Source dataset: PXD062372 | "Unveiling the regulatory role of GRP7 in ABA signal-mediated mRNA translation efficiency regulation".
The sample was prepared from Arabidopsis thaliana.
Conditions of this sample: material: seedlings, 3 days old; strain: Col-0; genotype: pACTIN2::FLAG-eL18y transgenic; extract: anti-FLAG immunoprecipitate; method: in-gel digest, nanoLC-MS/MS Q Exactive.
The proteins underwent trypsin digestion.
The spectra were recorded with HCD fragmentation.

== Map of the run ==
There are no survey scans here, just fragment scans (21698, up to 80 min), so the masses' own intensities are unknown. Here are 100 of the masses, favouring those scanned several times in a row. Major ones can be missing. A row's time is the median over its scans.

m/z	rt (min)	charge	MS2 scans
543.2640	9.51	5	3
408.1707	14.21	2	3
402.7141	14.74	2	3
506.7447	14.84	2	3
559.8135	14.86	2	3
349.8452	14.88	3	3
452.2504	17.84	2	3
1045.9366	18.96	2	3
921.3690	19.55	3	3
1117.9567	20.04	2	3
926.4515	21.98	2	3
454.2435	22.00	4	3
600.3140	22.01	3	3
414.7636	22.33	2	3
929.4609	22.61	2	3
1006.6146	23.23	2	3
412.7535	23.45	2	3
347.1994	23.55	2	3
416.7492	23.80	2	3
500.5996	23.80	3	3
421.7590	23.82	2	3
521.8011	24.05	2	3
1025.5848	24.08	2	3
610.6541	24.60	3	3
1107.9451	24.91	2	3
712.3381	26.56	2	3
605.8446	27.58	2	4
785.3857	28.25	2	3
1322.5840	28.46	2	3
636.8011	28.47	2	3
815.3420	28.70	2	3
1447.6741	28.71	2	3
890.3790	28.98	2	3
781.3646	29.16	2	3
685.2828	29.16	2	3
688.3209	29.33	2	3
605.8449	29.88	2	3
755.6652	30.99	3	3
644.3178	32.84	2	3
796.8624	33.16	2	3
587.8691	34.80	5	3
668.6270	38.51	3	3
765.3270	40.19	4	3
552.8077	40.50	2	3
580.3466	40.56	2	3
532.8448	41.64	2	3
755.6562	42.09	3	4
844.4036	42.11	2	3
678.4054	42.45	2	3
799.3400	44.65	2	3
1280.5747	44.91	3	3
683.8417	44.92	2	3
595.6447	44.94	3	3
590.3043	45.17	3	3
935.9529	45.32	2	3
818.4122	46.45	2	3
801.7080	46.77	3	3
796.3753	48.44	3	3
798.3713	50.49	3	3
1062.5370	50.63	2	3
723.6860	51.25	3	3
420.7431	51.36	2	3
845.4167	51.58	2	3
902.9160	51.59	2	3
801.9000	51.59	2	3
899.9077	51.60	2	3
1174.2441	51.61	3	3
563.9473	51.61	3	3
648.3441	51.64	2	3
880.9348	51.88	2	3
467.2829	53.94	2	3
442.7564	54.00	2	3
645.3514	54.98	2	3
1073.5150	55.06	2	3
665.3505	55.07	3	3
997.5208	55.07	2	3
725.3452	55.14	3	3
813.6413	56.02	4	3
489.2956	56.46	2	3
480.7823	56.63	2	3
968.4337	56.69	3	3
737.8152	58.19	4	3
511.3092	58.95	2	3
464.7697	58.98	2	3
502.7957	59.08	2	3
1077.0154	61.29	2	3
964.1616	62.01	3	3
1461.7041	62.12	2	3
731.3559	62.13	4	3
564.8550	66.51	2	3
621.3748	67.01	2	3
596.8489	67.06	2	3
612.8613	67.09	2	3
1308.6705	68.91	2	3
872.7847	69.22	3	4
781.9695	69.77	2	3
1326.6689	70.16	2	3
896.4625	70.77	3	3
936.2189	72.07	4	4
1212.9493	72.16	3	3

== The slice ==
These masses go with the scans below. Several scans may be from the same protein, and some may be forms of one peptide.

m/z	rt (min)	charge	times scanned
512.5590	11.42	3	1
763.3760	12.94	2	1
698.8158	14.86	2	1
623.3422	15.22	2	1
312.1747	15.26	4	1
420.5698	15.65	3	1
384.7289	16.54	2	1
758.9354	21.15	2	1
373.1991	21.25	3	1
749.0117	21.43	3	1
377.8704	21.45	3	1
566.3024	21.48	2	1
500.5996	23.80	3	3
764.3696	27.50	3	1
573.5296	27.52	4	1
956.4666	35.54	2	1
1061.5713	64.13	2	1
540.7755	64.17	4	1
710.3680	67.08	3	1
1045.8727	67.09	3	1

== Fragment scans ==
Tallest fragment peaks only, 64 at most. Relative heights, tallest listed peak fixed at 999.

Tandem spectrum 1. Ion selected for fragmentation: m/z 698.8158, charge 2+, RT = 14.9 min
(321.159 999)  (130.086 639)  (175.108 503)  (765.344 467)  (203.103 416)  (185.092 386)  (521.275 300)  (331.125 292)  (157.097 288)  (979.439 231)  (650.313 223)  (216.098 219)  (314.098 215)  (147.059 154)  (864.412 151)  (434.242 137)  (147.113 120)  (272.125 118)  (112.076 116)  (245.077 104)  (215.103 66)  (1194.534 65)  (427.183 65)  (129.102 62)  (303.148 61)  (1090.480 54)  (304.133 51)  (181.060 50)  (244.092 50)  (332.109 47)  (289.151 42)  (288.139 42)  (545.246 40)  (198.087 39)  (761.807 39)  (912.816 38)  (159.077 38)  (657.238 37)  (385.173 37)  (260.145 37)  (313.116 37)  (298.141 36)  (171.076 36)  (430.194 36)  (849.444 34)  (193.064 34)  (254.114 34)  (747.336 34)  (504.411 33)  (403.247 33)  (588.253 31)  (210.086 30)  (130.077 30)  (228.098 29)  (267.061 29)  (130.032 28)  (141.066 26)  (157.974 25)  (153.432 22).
Proposed sequence: TTSQDVDESIC(pam)K (probable, 90%)
Source protein: Small ribosomal subunit protein uS15y (RPS13B, P59224)
Identified fragments: y2+ at 321.159 | y1-NH3+ at 130.086 | a2+ at 175.108 | y6+ at 765.344 | b2+ at 203.103 | b2-H2O+ at 185.092 | y4+ at 521.275 | internal-SQD at 331.125 | y8+ at 979.439 | y5+ at 650.313 | internal-SQ at 216.098 | internal-DES-H2O at 314.098 | y7+ at 864.412 | y3+ at 434.242 | y1+ at 147.113 | b3-H2O+ at 272.125 | internal-DE at 245.077 | internal-DV at 215.103 | y10+ at 1194.534 | y1-H2O+ at 129.102 | y2-H2O+ at 303.148 | y9-NH3+ at 1090.480 | y2-NH3+ at 304.133 | internal-QD at 244.092 | internal-DES at 332.109 | internal-IC(pam) at 288.139 | y9-H2O++ at 545.246 | internal-SQ-H2O at 198.087 | internal-IC(pam)-CO at 260.145 | internal-SQD-H2O at 313.116 | internal-SQDV at 430.194 | y6-H2O+ at 747.336

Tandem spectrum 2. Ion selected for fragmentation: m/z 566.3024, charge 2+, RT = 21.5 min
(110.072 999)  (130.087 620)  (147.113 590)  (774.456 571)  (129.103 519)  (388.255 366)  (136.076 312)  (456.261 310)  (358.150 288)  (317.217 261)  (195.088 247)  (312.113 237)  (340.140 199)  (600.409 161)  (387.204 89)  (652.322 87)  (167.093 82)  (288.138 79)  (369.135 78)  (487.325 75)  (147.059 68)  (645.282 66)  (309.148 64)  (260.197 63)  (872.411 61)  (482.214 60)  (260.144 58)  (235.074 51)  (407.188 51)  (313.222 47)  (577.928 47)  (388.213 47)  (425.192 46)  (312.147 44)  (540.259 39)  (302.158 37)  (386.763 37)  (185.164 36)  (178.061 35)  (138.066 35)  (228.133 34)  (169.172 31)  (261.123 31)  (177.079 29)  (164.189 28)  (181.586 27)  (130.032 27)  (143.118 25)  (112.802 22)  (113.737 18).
Proposed sequence: YGHC(pam)LVAGLK (probable, 90%)
Source protein: Large ribosomal subunit protein eL27x (RPL27C, P51419) (or a close relative)
Identified fragments: imm. H at 110.072 | y1-NH3+ at 130.087 | y1+ at 147.113 | y7+ at 774.456 | y1-H2O+ at 129.103 | y4+ at 388.255 | imm. Y at 136.076 | y8++ at 456.261 | b3+ at 358.150 | y3+ at 317.217 | internal-GH at 195.088 | internal-HC(pam) at 312.113 | b3-H2O+ at 340.140 | y6+ at 600.409 | internal-C(pam)LV at 387.204 | internal-GH-CO at 167.093 | internal-C(pam)L at 288.138 | internal-GHC(pam) at 369.135 | y5+ at 487.325 | b5+ at 645.282 | y2+ at 260.197 | b8+ at 872.411 | internal-C(pam)L-CO at 260.144 | internal-VAG at 228.133

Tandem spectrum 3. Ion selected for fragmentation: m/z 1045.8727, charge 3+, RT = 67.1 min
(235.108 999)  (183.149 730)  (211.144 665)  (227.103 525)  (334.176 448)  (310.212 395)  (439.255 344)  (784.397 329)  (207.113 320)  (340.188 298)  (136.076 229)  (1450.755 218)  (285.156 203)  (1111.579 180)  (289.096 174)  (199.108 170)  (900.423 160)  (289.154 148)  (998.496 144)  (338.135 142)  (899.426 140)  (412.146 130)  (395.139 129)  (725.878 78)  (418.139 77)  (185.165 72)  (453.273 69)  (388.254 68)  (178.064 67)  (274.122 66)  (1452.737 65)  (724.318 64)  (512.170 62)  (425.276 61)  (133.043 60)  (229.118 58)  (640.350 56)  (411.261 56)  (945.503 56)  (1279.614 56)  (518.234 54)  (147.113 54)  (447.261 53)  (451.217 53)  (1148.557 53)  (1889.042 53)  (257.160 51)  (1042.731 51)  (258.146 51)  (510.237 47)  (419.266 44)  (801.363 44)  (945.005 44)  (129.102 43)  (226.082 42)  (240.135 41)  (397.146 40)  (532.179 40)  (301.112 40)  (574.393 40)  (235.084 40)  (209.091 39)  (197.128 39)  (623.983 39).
Proposed sequence: YAVIC(cam)QENGLVPIVEPEILVDGSHDIQK (probable, 90%)
Source protein: Fructose-bisphosphate aldolase 8, cytosolic (FBA8, Q9LF98) (or a close relative)
Identified fragments: b2+ at 235.108 | b3+ at 334.176 | internal-LVP at 310.212 | internal-PIVE at 439.255 | y7+ at 784.397 | a2+ at 207.113 | internal-PEI at 340.188 | imm. Y at 136.076 | y13+ at 1450.755 | internal-NGL at 285.156 | y10+ at 1111.579 | y8+ isotope at 900.423 | y9+ at 998.496 | y8+ at 899.426 | y13++ at 725.878 | internal-C(cam)QE at 418.139 | internal-PEIL at 453.273 | y3+ at 388.254 | imm. C(cam) at 133.043 | y5+ at 640.350 | y17++ isotope at 945.503 | y1+ at 147.113 | b4+ at 447.261 | b10+ at 1148.557 | y2-H2O+ at 257.160 | y2-NH3+ at 258.146 | a4+ at 419.266 | y17++ at 945.005 | y1-H2O+ at 129.102 | internal-DGSH at 397.146 | internal-C(cam)QEN at 532.179

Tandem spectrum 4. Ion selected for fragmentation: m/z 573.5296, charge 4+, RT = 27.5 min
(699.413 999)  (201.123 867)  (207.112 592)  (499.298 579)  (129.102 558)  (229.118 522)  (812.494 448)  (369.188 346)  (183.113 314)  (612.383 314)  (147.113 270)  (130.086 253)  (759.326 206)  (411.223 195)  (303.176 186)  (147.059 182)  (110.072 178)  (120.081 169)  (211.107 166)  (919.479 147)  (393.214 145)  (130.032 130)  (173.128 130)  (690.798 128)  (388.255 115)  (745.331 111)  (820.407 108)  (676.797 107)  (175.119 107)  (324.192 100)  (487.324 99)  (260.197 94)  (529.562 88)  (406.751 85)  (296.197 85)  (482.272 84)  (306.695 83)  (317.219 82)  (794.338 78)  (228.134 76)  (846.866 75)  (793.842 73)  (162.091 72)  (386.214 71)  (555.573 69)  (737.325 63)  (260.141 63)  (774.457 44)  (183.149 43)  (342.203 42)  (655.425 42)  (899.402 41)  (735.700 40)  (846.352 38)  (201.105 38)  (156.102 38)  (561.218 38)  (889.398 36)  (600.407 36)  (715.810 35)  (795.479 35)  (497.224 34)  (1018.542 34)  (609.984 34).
Proposed sequence: SFDDGNRDRPYGHC(pam)LVAGLK (possible, 40%)
Source protein: Large ribosomal subunit protein eL27x (RPL27C, P51419), if the peptide is right
Identified fragments: a2+ at 207.112 | y1-H2O+ at 129.102 | internal-DRP at 369.188 | y1+ at 147.113 | y1-NH3+ at 130.086 | b13++ at 759.326 | imm. H at 110.072 | imm. F at 120.081 | b12++ at 690.798 | y4+ at 388.255 | y5+ at 487.324 | y2+ at 260.197 | y3+ at 317.219 | internal-VAG at 228.134 | y7+ at 774.457 | b14++ at 846.352 | y6+ at 600.407

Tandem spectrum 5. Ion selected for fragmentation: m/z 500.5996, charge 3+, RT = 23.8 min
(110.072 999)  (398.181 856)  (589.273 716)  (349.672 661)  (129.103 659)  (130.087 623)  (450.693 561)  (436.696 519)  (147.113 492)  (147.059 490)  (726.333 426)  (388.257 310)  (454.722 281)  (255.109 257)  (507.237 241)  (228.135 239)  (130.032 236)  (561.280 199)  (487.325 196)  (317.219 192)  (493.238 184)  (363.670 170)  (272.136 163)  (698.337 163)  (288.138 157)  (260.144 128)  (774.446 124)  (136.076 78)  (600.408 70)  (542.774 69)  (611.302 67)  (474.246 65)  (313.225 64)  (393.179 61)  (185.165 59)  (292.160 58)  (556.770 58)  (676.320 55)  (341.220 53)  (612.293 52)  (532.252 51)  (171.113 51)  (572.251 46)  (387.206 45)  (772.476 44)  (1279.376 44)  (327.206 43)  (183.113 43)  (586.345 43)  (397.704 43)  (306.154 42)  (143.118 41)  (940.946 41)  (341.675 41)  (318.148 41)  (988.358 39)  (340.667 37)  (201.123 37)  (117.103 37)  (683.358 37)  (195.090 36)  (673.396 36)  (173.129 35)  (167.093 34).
Against scan 2, the neutral mass is about 368.19 Da heavier. The peaks in common include that scan's y1+, y3+, y4+, y5+ and y6+. Moved by the same mass: scan 2's b3+ to 726.333 (b6+ here).
Proposed sequence: DRPYGHC(pam)LVAGLK (probable, 90%)
Source protein: Large ribosomal subunit protein eL27x (RPL27C, P51419)
Identified fragments: imm. H at 110.072 | b5+ at 589.273 | y1-H2O+ at 129.103 | y1-NH3+ at 130.087 | b7++ at 450.693 | y1+ at 147.113 | b6+ at 726.333 | y4+ at 388.257 | b2-NH3+ at 255.109 | b8++ at 507.237 | internal-VAG at 228.135 | a5+ at 561.280 | y5+ at 487.325 | y3+ at 317.219 | b6++ at 363.670 | b2+ at 272.136 | a6+ at 698.337 | internal-C(pam)L at 288.138 | internal-C(pam)L-CO at 260.144 | imm. Y at 136.076 | y6+ at 600.408 | internal-RPYG at 474.246 | b9++ at 556.770 | internal-LVAG at 341.220 | b4+ at 532.252 | internal-VA at 171.113 | b5-NH3+ at 572.251 | internal-C(pam)LV at 387.206 | internal-VA-CO at 143.118 | internal-PYG at 318.148 | internal-GH at 195.090 | internal-GH-CO at 167.093

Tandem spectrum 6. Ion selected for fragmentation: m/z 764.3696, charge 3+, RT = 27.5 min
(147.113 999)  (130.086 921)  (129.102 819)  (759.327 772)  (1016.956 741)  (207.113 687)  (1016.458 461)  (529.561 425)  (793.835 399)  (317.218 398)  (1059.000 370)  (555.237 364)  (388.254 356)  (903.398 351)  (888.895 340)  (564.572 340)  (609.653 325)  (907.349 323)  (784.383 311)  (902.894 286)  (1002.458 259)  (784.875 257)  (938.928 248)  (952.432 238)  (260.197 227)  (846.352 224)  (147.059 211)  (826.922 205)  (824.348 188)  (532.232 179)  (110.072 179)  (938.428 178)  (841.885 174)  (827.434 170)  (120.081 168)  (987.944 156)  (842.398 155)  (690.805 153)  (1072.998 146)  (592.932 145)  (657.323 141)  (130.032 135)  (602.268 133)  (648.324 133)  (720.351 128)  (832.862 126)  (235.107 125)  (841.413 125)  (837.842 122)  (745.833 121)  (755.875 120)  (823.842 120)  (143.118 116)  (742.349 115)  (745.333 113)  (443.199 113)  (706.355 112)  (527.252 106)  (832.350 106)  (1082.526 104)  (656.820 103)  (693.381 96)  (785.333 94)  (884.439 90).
Compared with scan 5, this peptide measures about 791.31 Da heavier. The peaks in common include that scan's y1+, y3+ and y4+. Shifted by that mass, divided by the ion's charge: scan 5's b6++ to 759.327 (b13++ here), b7++ to 846.352 (b14++ here), b8++ to 902.894 (b15++ here), b9++ to 952.432 (b16++ here).
Proposed sequence: SFDDGNRDRPYGHC(pam)LVAGLK (probable, 90%)
Source protein: Large ribosomal subunit protein eL27x (RPL27C, P51419)
Identified fragments: y1+ at 147.113 | y1-NH3+ at 130.086 | y1-H2O+ at 129.102 | b13++ at 759.327 | b18++ isotope at 1016.956 | a2+ at 207.113 | b18++ at 1016.458 | y3+ at 317.218 | y4+ at 388.254 | b15++ isotope at 903.398 | b8+ at 907.349 | b15++ at 902.894 | b16++ at 952.432 | y2+ at 260.197 | b14++ at 846.352 | b9++ at 532.232 | imm. H at 110.072 | imm. F at 120.081 | b17++ at 987.944 | b12++ at 690.805 | b19++ at 1072.998 | b2+ at 235.107 | b14-NH3++ at 837.842 | internal-DGNR at 443.199

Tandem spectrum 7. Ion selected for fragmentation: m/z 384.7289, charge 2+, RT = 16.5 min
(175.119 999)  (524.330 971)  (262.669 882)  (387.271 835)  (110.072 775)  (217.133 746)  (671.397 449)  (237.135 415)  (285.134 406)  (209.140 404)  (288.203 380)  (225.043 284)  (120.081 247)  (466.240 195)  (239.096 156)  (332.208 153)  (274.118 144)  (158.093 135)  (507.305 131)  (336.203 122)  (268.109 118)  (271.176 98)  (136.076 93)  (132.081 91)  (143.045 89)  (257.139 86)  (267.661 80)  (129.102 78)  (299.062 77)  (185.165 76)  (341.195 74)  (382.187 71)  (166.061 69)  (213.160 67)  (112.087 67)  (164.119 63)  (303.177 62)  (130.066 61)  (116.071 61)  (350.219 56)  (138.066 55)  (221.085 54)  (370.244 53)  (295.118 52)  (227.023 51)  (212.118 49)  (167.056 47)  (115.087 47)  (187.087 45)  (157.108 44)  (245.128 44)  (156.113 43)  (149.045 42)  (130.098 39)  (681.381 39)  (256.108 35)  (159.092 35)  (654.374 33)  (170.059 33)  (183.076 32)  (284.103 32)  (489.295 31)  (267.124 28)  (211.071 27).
Proposed sequence: unidentified

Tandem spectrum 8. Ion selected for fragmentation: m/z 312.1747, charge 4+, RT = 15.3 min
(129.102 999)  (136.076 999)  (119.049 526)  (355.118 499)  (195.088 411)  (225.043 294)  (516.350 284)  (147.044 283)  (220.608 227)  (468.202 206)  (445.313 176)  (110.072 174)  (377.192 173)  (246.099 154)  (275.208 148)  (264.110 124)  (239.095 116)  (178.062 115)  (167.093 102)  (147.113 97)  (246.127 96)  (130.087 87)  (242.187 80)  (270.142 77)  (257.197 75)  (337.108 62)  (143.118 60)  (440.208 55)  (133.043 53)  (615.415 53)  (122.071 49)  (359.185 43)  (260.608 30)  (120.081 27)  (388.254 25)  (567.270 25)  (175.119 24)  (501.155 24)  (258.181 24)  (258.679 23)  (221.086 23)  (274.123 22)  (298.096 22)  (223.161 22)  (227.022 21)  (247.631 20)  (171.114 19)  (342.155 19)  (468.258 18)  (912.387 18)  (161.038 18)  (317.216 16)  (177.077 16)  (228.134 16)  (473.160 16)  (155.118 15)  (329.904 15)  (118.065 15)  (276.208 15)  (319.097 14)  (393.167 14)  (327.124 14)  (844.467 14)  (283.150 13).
Proposed sequence: YGHC(cam)LVAGLKK (confident, 99%)
Source protein: Large ribosomal subunit protein eL27x (RPL27C, P51419) (or a close relative)
Identified fragments: y1-H2O+ at 129.102 | imm. Y at 136.076 | internal-GHC(cam) at 355.118 | y5+ at 516.350 | internal-GHC(cam)L at 468.202 | y4+ at 445.313 | imm. H at 110.072 | y2+ at 275.208 | y1+ at 147.113 | y1-NH3+ at 130.087 | y2-H2O+ at 257.197 | imm. C(cam) at 133.043 | y6+ at 615.415 | y2-NH3+ at 258.181 | y5++ at 258.679 | y4++ at 223.161 | internal-VAG at 228.134

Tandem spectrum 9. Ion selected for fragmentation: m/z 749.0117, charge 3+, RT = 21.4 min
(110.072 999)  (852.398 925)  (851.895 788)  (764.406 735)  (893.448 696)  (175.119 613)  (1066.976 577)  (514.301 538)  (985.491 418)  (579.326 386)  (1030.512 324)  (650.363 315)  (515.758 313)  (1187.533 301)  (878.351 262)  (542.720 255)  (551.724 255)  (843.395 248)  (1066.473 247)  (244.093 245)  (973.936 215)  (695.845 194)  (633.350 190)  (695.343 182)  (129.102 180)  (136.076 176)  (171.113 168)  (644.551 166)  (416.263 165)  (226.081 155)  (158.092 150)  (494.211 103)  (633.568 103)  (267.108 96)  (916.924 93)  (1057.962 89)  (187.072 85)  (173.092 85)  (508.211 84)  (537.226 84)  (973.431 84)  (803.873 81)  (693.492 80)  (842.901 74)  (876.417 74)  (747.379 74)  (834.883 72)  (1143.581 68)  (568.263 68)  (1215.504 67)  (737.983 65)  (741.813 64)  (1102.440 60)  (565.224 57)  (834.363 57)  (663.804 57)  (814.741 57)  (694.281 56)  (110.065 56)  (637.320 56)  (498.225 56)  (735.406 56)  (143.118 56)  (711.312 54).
Proposed sequence: IGENEPSEHSIHENAYGLAR and a sodium ion in place of a proton (+21.982 Da), position not fixed by the fragments (probable, 90%)
Source protein: Fructose-bisphosphate aldolase 8, cytosolic (FBA8, Q9LF98)
Identified fragments: imm. H at 110.072 | y15++ isotope at 852.398 | y15++ at 851.895 | y7+ at 764.406 | y8+ at 893.448 | y1+ at 175.119 | y19++ isotope at 1066.976 | y5+ at 579.326 | y9+ at 1030.512 | y6+ at 650.363 | y9++ at 515.758 | b8+ at 878.351 | b10-H2O++ at 542.720 | b10++ at 551.724 | y15-NH3++ at 843.395 | y19++ at 1066.473 | internal-EN at 244.093 | imm. Y at 136.076 | b2+ at 171.113 | y4+ at 416.263 | internal-EN-H2O at 226.081 | y1-NH3+ at 158.092 | internal-HE at 267.108 | y19-NH3++ at 1057.962 | internal-GE at 187.072 | b9++ at 508.211 | y15-H2O++ at 842.901 | y8-NH3+ at 876.417 | y7-NH3+ at 747.379 | y10+ at 1143.581 | b10+ at 1102.440 | a2+ at 143.118

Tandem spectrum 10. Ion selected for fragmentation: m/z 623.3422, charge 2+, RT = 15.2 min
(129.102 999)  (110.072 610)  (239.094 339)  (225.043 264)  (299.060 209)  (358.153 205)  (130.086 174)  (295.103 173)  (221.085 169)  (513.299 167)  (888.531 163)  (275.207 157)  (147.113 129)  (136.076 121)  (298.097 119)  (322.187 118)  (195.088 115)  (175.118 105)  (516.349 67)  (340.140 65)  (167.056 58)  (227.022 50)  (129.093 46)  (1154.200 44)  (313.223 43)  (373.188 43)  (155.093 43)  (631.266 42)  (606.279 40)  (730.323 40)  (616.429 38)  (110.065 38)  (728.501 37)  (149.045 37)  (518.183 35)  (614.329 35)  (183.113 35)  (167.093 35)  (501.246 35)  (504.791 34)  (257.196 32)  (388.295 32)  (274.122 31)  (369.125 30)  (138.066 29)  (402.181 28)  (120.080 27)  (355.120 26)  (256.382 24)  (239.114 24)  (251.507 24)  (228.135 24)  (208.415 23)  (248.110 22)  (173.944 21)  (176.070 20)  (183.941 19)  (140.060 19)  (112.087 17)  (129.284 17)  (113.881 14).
The same neutral mass as scan 8, in a different charge state and at about the same time. The peaks in common include scan 8's y1+, y2+ and y5+.
Proposed sequence: YGHC(cam)LVAGLKK (confident, 99%)
Source protein: Large ribosomal subunit protein eL27x (RPL27C, P51419) (or a close relative)
Identified fragments: y1-H2O+ at 129.102 | imm. H at 110.072 | b3+ at 358.153 | y1-NH3+ at 130.086 | y9++ at 513.299 | y8+ at 888.531 | y2+ at 275.207 | y1+ at 147.113 | imm. Y at 136.076 | y5+ at 516.349 | b3-H2O+ at 340.140 | internal-C(cam)LV at 373.188 | b5+ at 631.266 | y7+ at 728.501 | b4+ at 518.183 | y9-NH3++ at 504.791 | y2-H2O+ at 257.196 | y3+ at 388.295 | internal-GHC(cam) at 355.120 | internal-VAG at 228.135

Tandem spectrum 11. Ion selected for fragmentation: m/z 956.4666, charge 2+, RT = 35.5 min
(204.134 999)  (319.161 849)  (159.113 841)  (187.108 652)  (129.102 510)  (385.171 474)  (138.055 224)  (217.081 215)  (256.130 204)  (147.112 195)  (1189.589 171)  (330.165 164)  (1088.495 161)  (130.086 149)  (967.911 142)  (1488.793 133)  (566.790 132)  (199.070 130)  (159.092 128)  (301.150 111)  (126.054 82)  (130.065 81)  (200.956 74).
Proposed sequence: unknown

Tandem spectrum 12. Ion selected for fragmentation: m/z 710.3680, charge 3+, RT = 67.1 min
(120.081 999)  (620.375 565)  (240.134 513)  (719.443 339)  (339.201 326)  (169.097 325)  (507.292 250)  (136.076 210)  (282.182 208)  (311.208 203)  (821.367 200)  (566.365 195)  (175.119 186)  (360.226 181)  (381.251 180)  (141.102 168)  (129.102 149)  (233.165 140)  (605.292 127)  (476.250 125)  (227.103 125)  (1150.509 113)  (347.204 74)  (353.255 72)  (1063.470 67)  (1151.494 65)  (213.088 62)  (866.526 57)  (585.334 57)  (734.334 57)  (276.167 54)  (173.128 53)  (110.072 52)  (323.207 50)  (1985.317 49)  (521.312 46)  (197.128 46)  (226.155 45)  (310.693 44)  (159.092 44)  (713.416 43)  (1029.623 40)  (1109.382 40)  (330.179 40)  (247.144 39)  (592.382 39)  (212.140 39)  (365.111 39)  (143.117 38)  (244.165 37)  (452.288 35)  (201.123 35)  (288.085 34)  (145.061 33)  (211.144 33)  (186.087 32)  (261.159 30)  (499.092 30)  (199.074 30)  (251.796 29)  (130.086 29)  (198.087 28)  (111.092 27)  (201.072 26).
Proposed sequence: PAAVPAIVFLSGGQSEEEATR (confident, 99%)
Source protein: Fructose-bisphosphate aldolase 8, cytosolic (FBA8, Q9LF98) (or a close relative)
Identified fragments: imm. F at 120.081 | b7+ at 620.375 | b3+ at 240.134 | b8+ at 719.443 | b4+ at 339.201 | b2+ at 169.097 | b6+ at 507.292 | internal-PAI at 282.182 | a4+ at 311.208 | y7+ at 821.367 | y1+ at 175.119 | internal-IVF at 360.226 | internal-VPAI at 381.251 | a2+ at 141.102 | internal-FL-CO at 233.165 | y5+ at 605.292 | y4+ at 476.250 | y11+ at 1150.509 | y3+ at 347.204 | y10+ at 1063.470 | b9+ at 866.526 | y6+ at 734.334 | y2+ at 276.167 | internal-LS-CO at 173.128 | internal-VP at 197.128 | y3-NH3+ at 330.179 | internal-VF at 247.144 | a7+ at 592.382 | a3+ at 212.140 | internal-LS at 201.123 | internal-SG at 145.061 | internal-GQ at 186.087 | internal-FL at 261.159

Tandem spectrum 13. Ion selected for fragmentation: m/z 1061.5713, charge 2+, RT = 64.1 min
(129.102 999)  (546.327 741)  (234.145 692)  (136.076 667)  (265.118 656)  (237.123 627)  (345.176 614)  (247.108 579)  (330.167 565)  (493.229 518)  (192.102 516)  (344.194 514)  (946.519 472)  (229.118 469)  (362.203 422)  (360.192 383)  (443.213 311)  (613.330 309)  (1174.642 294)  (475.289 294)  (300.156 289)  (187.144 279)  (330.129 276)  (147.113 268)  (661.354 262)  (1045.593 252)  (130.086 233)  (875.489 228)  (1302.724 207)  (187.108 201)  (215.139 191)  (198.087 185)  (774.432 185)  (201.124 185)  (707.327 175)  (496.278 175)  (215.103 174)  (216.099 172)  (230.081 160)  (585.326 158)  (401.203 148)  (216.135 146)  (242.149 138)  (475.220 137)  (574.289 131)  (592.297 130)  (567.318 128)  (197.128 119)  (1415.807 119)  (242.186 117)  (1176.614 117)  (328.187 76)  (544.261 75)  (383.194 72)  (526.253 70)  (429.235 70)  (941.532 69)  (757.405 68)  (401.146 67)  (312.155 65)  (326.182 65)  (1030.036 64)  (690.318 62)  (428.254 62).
Proposed sequence: YTLDVDLKEVATLDALQSK (confident, 99%)
Source protein: Large ribosomal subunit protein eL27x (RPL27C, P51419)
Identified fragments: y1-H2O+ at 129.102 | y5+ at 546.327 | y2+ at 234.145 | imm. Y at 136.076 | b2+ at 265.118 | a2+ at 237.123 | y3-NH3+ at 345.176 | b2-H2O+ at 247.108 | internal-TLD at 330.167 | b4+ at 493.229 | y3-H2O+ at 344.194 | y9+ at 946.519 | internal-LD at 229.118 | y3+ at 362.203 | b3-H2O+ at 360.192 | internal-LDVD at 443.213 | y11+ at 1174.642 | y4+ at 475.289 | internal-EVA at 300.156 | internal-TL-CO at 187.144 | internal-DVD at 330.129 | y1+ at 147.113 | y6+ at 661.354 | y10+ at 1045.593 | y1-NH3+ at 130.086 | y8+ at 875.489 | y12+ at 1302.724 | internal-DV-CO at 187.108 | internal-TL at 215.139 | internal-QS-H2O at 198.087 | y7+ at 774.432 | internal-LD-CO at 201.124 | b6+ at 707.327 | internal-DV at 215.103 | internal-QS at 216.099 | internal-EVAT at 401.203 | y2-H2O+ at 216.135 | internal-LQ at 242.149 | b4-H2O+ at 475.220 | b5-H2O+ at 574.289 | b5+ at 592.297 | internal-TL-H2O at 197.128 | y13+ at 1415.807 | internal-LK at 242.186 | b10+ at 1176.614 | internal-LDV at 328.187 | internal-TLDV at 429.235 | y7-NH3+ at 757.405 | internal-TLD-H2O at 312.155

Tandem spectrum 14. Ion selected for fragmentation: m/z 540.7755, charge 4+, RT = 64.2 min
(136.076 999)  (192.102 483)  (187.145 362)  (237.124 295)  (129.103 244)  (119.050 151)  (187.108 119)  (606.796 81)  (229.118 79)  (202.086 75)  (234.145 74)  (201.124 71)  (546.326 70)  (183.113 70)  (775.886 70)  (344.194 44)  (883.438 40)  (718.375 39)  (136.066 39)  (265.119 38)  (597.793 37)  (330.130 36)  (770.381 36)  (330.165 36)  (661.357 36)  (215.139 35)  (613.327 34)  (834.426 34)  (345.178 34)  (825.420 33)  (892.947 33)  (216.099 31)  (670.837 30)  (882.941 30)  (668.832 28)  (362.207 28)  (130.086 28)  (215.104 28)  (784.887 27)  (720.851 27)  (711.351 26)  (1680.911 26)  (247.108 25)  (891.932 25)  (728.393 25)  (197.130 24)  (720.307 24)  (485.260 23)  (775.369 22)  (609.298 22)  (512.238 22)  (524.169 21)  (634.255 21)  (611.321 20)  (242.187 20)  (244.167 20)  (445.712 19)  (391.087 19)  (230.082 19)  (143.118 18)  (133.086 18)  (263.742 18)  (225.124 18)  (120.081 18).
Relative to scan 13, this peptide measures about 37.94 Da heavier. Shared peaks include scan 13's b2+, y2+, y3+, y5+ and y6+.
Proposed sequence: YTLDVDLKEVATLDALQSK + a potassium ion in place of a proton (+37.956 Da) (site open) (probable, 90%)
Source protein: Large ribosomal subunit protein eL27x (RPL27C, P51419)
Identified fragments: imm. Y at 136.076 | internal-TL-CO at 187.145 | a2+ at 237.124 | y1-H2O+ at 129.103 | internal-DV-CO at 187.108 | y11++ at 606.796 | internal-LD at 229.118 | y2+ at 234.145 | internal-LD-CO at 201.124 | y5+ at 546.326 | y14-H2O++ at 775.886 | y3-H2O+ at 344.194 | y16-NH3++ at 883.438 | y13-H2O++ at 718.375 | b2+ at 265.119 | y11-H2O++ at 597.793 | internal-DVD at 330.130 | internal-TLD at 330.165 | y6+ at 661.357 | internal-TL at 215.139 | y15++ at 834.426 | y3-NH3+ at 345.178 | y15-H2O++ at 825.420 | internal-QS at 216.099 | y12++ at 670.837 | y16-H2O++ at 882.941 | y3+ at 362.207 | y1-NH3+ at 130.086 | internal-DV at 215.104 | y14++ at 784.887 | b2-H2O+ at 247.108 | y16++ at 891.932 | internal-TL-H2O at 197.130 | y13+++ at 485.260 | internal-LK at 242.187

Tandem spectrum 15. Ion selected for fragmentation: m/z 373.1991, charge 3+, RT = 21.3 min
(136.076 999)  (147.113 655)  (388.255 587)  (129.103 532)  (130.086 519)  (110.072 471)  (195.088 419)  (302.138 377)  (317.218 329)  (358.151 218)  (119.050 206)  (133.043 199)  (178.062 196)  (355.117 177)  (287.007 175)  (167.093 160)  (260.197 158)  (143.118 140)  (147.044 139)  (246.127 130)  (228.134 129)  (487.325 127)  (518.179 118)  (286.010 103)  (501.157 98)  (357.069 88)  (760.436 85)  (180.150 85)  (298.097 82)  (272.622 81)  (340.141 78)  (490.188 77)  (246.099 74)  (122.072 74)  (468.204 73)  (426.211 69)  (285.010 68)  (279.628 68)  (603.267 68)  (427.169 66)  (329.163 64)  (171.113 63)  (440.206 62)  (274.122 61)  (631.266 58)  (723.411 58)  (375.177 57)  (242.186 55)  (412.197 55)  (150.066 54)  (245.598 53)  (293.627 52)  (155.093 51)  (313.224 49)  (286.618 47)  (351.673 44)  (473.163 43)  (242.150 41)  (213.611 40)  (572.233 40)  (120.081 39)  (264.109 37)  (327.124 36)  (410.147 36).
Against scan 2, this peptide measures about 14.01 Da lighter. The peaks in common include scan 2's b3+, y1+, y2+, y3+, y4+ and y5+. Shifted by that mass: scan 2's b5+ to 631.266, y7+ to 760.436.
Proposed sequence: YGHC(cam)LVAGLK (confident, 99%)
Source protein: Large ribosomal subunit protein eL27x (RPL27C, P51419) (or a close relative)
Identified fragments: imm. Y at 136.076 | y1+ at 147.113 | y4+ at 388.255 | y1-H2O+ at 129.103 | y1-NH3+ at 130.086 | imm. H at 110.072 | internal-GH at 195.088 | y3+ at 317.218 | b3+ at 358.151 | imm. C(cam) at 133.043 | internal-GHC(cam) at 355.117 | internal-GH-CO at 167.093 | y2+ at 260.197 | internal-VA-CO at 143.118 | internal-C(cam)L-CO at 246.127 | internal-VAG at 228.134 | y5+ at 487.325 | b4+ at 518.179 | y7+ at 760.436 | internal-HC(cam) at 298.097 | b3-H2O+ at 340.141 | a4+ at 490.188 | internal-GHC(cam)L at 468.204 | a5+ at 603.267 | internal-VA at 171.113 | internal-C(cam)L at 274.122 | b5+ at 631.266 | y2-H2O+ at 242.186 | internal-AGL at 242.150

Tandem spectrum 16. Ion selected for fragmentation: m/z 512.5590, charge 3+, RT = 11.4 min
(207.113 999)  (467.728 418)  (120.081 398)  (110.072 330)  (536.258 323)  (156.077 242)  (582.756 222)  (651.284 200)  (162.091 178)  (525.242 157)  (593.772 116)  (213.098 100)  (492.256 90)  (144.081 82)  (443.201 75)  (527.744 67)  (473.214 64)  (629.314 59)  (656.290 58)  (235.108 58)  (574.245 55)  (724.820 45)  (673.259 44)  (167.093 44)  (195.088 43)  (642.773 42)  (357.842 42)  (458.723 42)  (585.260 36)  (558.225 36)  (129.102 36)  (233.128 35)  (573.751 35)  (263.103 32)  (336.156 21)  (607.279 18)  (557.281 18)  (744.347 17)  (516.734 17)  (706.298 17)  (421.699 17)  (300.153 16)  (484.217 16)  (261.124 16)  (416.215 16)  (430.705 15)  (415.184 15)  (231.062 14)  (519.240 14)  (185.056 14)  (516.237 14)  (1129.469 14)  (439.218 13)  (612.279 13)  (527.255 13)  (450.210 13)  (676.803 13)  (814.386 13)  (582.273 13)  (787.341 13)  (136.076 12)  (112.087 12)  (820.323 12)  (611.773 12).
Proposed sequence: SFDDGNRDRPYGH (confident, 99%)
Source protein: Large ribosomal subunit protein eL27x (RPL27C, P51419)
Identified fragments: a2+ at 207.113 | imm. F at 120.081 | imm. H at 110.072 | y9++ at 536.258 | y1+ at 156.077 | y11++ at 651.284 | y10++ at 593.772 | y2+ at 213.098 | internal-DGNR at 443.201 | y9-NH3++ at 527.744 | y4+ at 473.214 | y5+ at 629.314 | b2+ at 235.108 | y12++ at 724.820 | y2-H2O+ at 195.088 | y11-NH3++ at 642.773 | y10-NH3++ at 585.260 | internal-PY-CO at 233.128 | internal-FD at 263.103 | y6+ at 744.347 | internal-PY at 261.124 | internal-DD at 231.062 | y9-H2O++ at 527.255 | imm. Y at 136.076 | imm. R-NH3 at 112.087

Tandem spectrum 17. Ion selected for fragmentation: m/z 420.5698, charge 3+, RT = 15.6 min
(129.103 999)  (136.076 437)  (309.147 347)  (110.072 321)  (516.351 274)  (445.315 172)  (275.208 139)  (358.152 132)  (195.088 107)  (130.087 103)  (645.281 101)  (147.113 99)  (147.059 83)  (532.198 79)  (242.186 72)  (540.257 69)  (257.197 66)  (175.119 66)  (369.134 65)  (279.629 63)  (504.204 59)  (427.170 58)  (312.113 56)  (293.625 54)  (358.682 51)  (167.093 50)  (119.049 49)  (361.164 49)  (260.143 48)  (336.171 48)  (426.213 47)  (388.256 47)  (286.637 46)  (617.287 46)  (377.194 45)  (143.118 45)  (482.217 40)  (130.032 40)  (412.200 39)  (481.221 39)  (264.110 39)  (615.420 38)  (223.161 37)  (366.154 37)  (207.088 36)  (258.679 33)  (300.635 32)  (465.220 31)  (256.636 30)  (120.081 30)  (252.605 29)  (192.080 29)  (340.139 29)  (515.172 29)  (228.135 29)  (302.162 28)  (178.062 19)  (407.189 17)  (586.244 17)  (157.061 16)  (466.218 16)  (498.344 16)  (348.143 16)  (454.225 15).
Against scan 10, the neutral mass is about 14.02 Da heavier. Shared peaks include that scan's b3+, y1+, y2+ and y5+. Moved by the same mass: scan 10's b4+ to 532.198, b5+ to 645.281.
Proposed sequence: YGHC(pam)LVAGLKK (probable, 90%)
Source protein: Large ribosomal subunit protein eL27x (RPL27C, P51419) (or a close relative)
Identified fragments: y1-H2O+ at 129.103 | imm. Y at 136.076 | imm. H at 110.072 | y5+ at 516.351 | y4+ at 445.315 | y2+ at 275.208 | b3+ at 358.152 | y1-NH3+ at 130.087 | b5+ at 645.281 | y1+ at 147.113 | b4+ at 532.198 | y2-H2O+ at 257.197 | internal-GHC(pam) at 369.134 | a4+ at 504.204 | a5+ at 617.287 | internal-GHC(pam)L at 482.217 | y6+ at 615.420 | y4++ at 223.161 | y5++ at 258.679 | b3-H2O+ at 340.139 | internal-VAG at 228.135

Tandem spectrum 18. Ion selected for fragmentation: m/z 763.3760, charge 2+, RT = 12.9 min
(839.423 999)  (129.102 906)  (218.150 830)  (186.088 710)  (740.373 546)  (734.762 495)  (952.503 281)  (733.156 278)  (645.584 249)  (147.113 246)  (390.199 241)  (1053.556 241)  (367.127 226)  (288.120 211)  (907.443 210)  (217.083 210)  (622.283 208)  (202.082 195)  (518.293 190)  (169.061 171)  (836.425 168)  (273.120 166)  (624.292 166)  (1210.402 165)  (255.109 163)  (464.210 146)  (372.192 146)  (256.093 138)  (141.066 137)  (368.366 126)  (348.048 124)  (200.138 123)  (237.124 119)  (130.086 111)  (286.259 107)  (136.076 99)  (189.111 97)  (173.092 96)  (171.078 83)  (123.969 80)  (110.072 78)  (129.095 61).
Proposed sequence: ANSEATLGTYKGDAK (confident, 99%)
Source protein: Fructose-bisphosphate aldolase 8, cytosolic (FBA8, Q9LF98)
Identified fragments: y8+ at 839.423 | y1-H2O+ at 129.102 | y2+ at 218.150 | b2+ at 186.088 | y9+ at 952.503 | y1+ at 147.113 | y4+ at 390.199 | y10+ at 1053.556 | internal-SEA at 288.120 | internal-SE at 217.083 | internal-NS at 202.082 | y5+ at 518.293 | b2-NH3+ at 169.061 | b3+ at 273.120 | b3-H2O+ at 255.109 | internal-YKGD at 464.210 | y4-H2O+ at 372.192 | b3-NH3+ at 256.093 | y2-H2O+ at 200.138 | y1-NH3+ at 130.086 | imm. Y at 136.076 | internal-AT at 173.092

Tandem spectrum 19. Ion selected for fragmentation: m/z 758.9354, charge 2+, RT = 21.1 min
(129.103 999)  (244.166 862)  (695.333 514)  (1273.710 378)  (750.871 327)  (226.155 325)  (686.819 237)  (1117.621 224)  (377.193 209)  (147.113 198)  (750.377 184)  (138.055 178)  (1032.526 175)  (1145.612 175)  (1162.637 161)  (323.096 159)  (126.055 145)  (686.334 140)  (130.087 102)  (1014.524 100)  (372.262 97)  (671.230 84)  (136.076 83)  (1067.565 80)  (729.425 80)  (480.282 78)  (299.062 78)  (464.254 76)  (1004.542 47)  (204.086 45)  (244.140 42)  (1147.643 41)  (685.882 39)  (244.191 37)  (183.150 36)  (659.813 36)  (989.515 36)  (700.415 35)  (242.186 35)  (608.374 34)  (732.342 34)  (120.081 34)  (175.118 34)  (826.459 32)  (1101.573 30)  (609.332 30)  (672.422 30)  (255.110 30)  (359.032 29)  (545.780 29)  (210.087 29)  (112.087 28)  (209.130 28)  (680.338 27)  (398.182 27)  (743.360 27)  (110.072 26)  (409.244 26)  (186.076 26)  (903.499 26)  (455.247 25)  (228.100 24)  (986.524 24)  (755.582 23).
Proposed sequence: YGRPLLGC(pam)TIKPK (likely, 70%)
Source protein: Ribulose bisphosphate carboxylase large chain (rbcL, O03042), if the peptide is right
Identified fragments: y1-H2O+ at 129.103 | y2+ at 244.166 | b11+ at 1273.710 | y2-H2O+ at 226.155 | a10+ at 1117.621 | b3+ at 377.193 | y1+ at 147.113 | b9+ at 1032.526 | b10+ at 1145.612 | y1-NH3+ at 130.087 | b9-H2O+ at 1014.524 | y3+ at 372.262 | imm. Y at 136.076 | a9+ at 1004.542 | b12++ at 685.882 | b6+ at 700.415 | a6+ at 672.422 | imm. R-NH3 at 112.087

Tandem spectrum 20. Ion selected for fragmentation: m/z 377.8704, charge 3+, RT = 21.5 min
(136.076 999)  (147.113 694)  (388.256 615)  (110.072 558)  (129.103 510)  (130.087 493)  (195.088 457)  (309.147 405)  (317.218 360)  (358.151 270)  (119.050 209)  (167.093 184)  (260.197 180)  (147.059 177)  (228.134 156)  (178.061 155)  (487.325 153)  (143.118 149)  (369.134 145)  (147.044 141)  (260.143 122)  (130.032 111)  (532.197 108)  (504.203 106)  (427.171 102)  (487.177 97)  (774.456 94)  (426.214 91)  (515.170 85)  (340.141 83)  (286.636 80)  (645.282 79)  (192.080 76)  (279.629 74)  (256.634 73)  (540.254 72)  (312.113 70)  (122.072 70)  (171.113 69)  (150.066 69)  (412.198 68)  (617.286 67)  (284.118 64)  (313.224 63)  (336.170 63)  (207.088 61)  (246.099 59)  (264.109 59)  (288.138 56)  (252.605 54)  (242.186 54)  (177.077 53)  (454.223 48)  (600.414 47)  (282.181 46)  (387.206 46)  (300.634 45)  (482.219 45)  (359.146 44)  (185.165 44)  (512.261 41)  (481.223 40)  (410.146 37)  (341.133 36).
The same neutral mass as scan 2, in a different charge state and at about the same time. The peaks in common include that scan's b5+, y1+, y2+, y3+, y4+, y5+, y6+ and y7+.
Proposed sequence: YGHC(pam)LVAGLK (probable, 90%)
Source protein: Large ribosomal subunit protein eL27x (RPL27C, P51419) (or a close relative)
Identified fragments: imm. Y at 136.076 | y1+ at 147.113 | y4+ at 388.256 | imm. H at 110.072 | y1-H2O+ at 129.103 | y1-NH3+ at 130.087 | internal-GH at 195.088 | y3+ at 317.218 | b3+ at 358.151 | internal-GH-CO at 167.093 | y2+ at 260.197 | internal-VAG at 228.134 | y5+ at 487.325 | internal-VA-CO at 143.118 | internal-GHC(pam) at 369.134 | internal-C(pam)L-CO at 260.143 | b4+ at 532.197 | a4+ at 504.203 | y7+ at 774.456 | b3-H2O+ at 340.141 | b5+ at 645.282 | internal-HC(pam) at 312.113 | internal-VA at 171.113 | a5+ at 617.286 | internal-HC(pam)-CO at 284.118 | internal-C(pam)L at 288.138 | y2-H2O+ at 242.186 | y6+ at 600.414 | internal-C(pam)LV at 387.206 | internal-GHC(pam)L at 482.219

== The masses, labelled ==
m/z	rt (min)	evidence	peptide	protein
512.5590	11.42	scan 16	SFDDGNRDRPYGH	RPL27C
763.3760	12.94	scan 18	ANSEATLGTYKGDAK	FBA8
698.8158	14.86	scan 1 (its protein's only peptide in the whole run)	TTSQDVDESIC(pam)K	RPS13B (rests on one peptide)
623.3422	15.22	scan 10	YGHC(cam)LVAGLKK	RPL27C (or a close relative)
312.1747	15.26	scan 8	YGHC(cam)LVAGLKK	RPL27C (or a close relative)
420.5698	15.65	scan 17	YGHC(pam)LVAGLKK	RPL27C (or a close relative)
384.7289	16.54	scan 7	unknown	-
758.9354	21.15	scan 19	YGRPLLGC(pam)TIKPK (uncertain)	rbcL, if the peptide is right
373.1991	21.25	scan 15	YGHC(cam)LVAGLK	RPL27C (or a close relative)
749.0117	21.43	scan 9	IGENEPSEHSIHENAYGLAR with a sodium ion in place of a proton (+21.982 Da); the site is not settled	FBA8
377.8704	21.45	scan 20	YGHC(pam)LVAGLK	RPL27C (or a close relative)
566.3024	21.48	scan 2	YGHC(pam)LVAGLK	RPL27C (or a close relative)
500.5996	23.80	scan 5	DRPYGHC(pam)LVAGLK	RPL27C
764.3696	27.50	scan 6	SFDDGNRDRPYGHC(pam)LVAGLK	RPL27C
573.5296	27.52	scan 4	SFDDGNRDRPYGHC(pam)LVAGLK (only a guess)	RPL27C, if the peptide is right
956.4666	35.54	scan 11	unknown	-
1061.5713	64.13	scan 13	YTLDVDLKEVATLDALQSK	RPL27C
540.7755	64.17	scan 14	YTLDVDLKEVATLDALQSK + a potassium ion in place of a proton (+37.956 Da) (site open)	RPL27C
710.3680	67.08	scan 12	PAAVPAIVFLSGGQSEEEATR	FBA8 (or a close relative)
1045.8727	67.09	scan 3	YAVIC(cam)QENGLVPIVEPEILVDGSHDIQK	FBA8 (or a close relative)

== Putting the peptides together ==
- Scans 2, 5, 6, 8, 10, 13, 14, 15, 16, 17 and 20: 6 peptides of Large ribosomal subunit protein eL27x (RPL27C, P51419). These scans cover residues 28-48 and 85-103 of its 135 residues. 2 of the peptides could also come from a close relative. Scan 4 may belong here too.
- Scans 3, 9, 12 and 18: 4 peptides of Fructose-bisphosphate aldolase 8, cytosolic (FBA8, Q9LF98). These scans cover residues 149-196, 256-276 and 328-342 of its 358 residues. 2 of the peptides could also come from a close relative.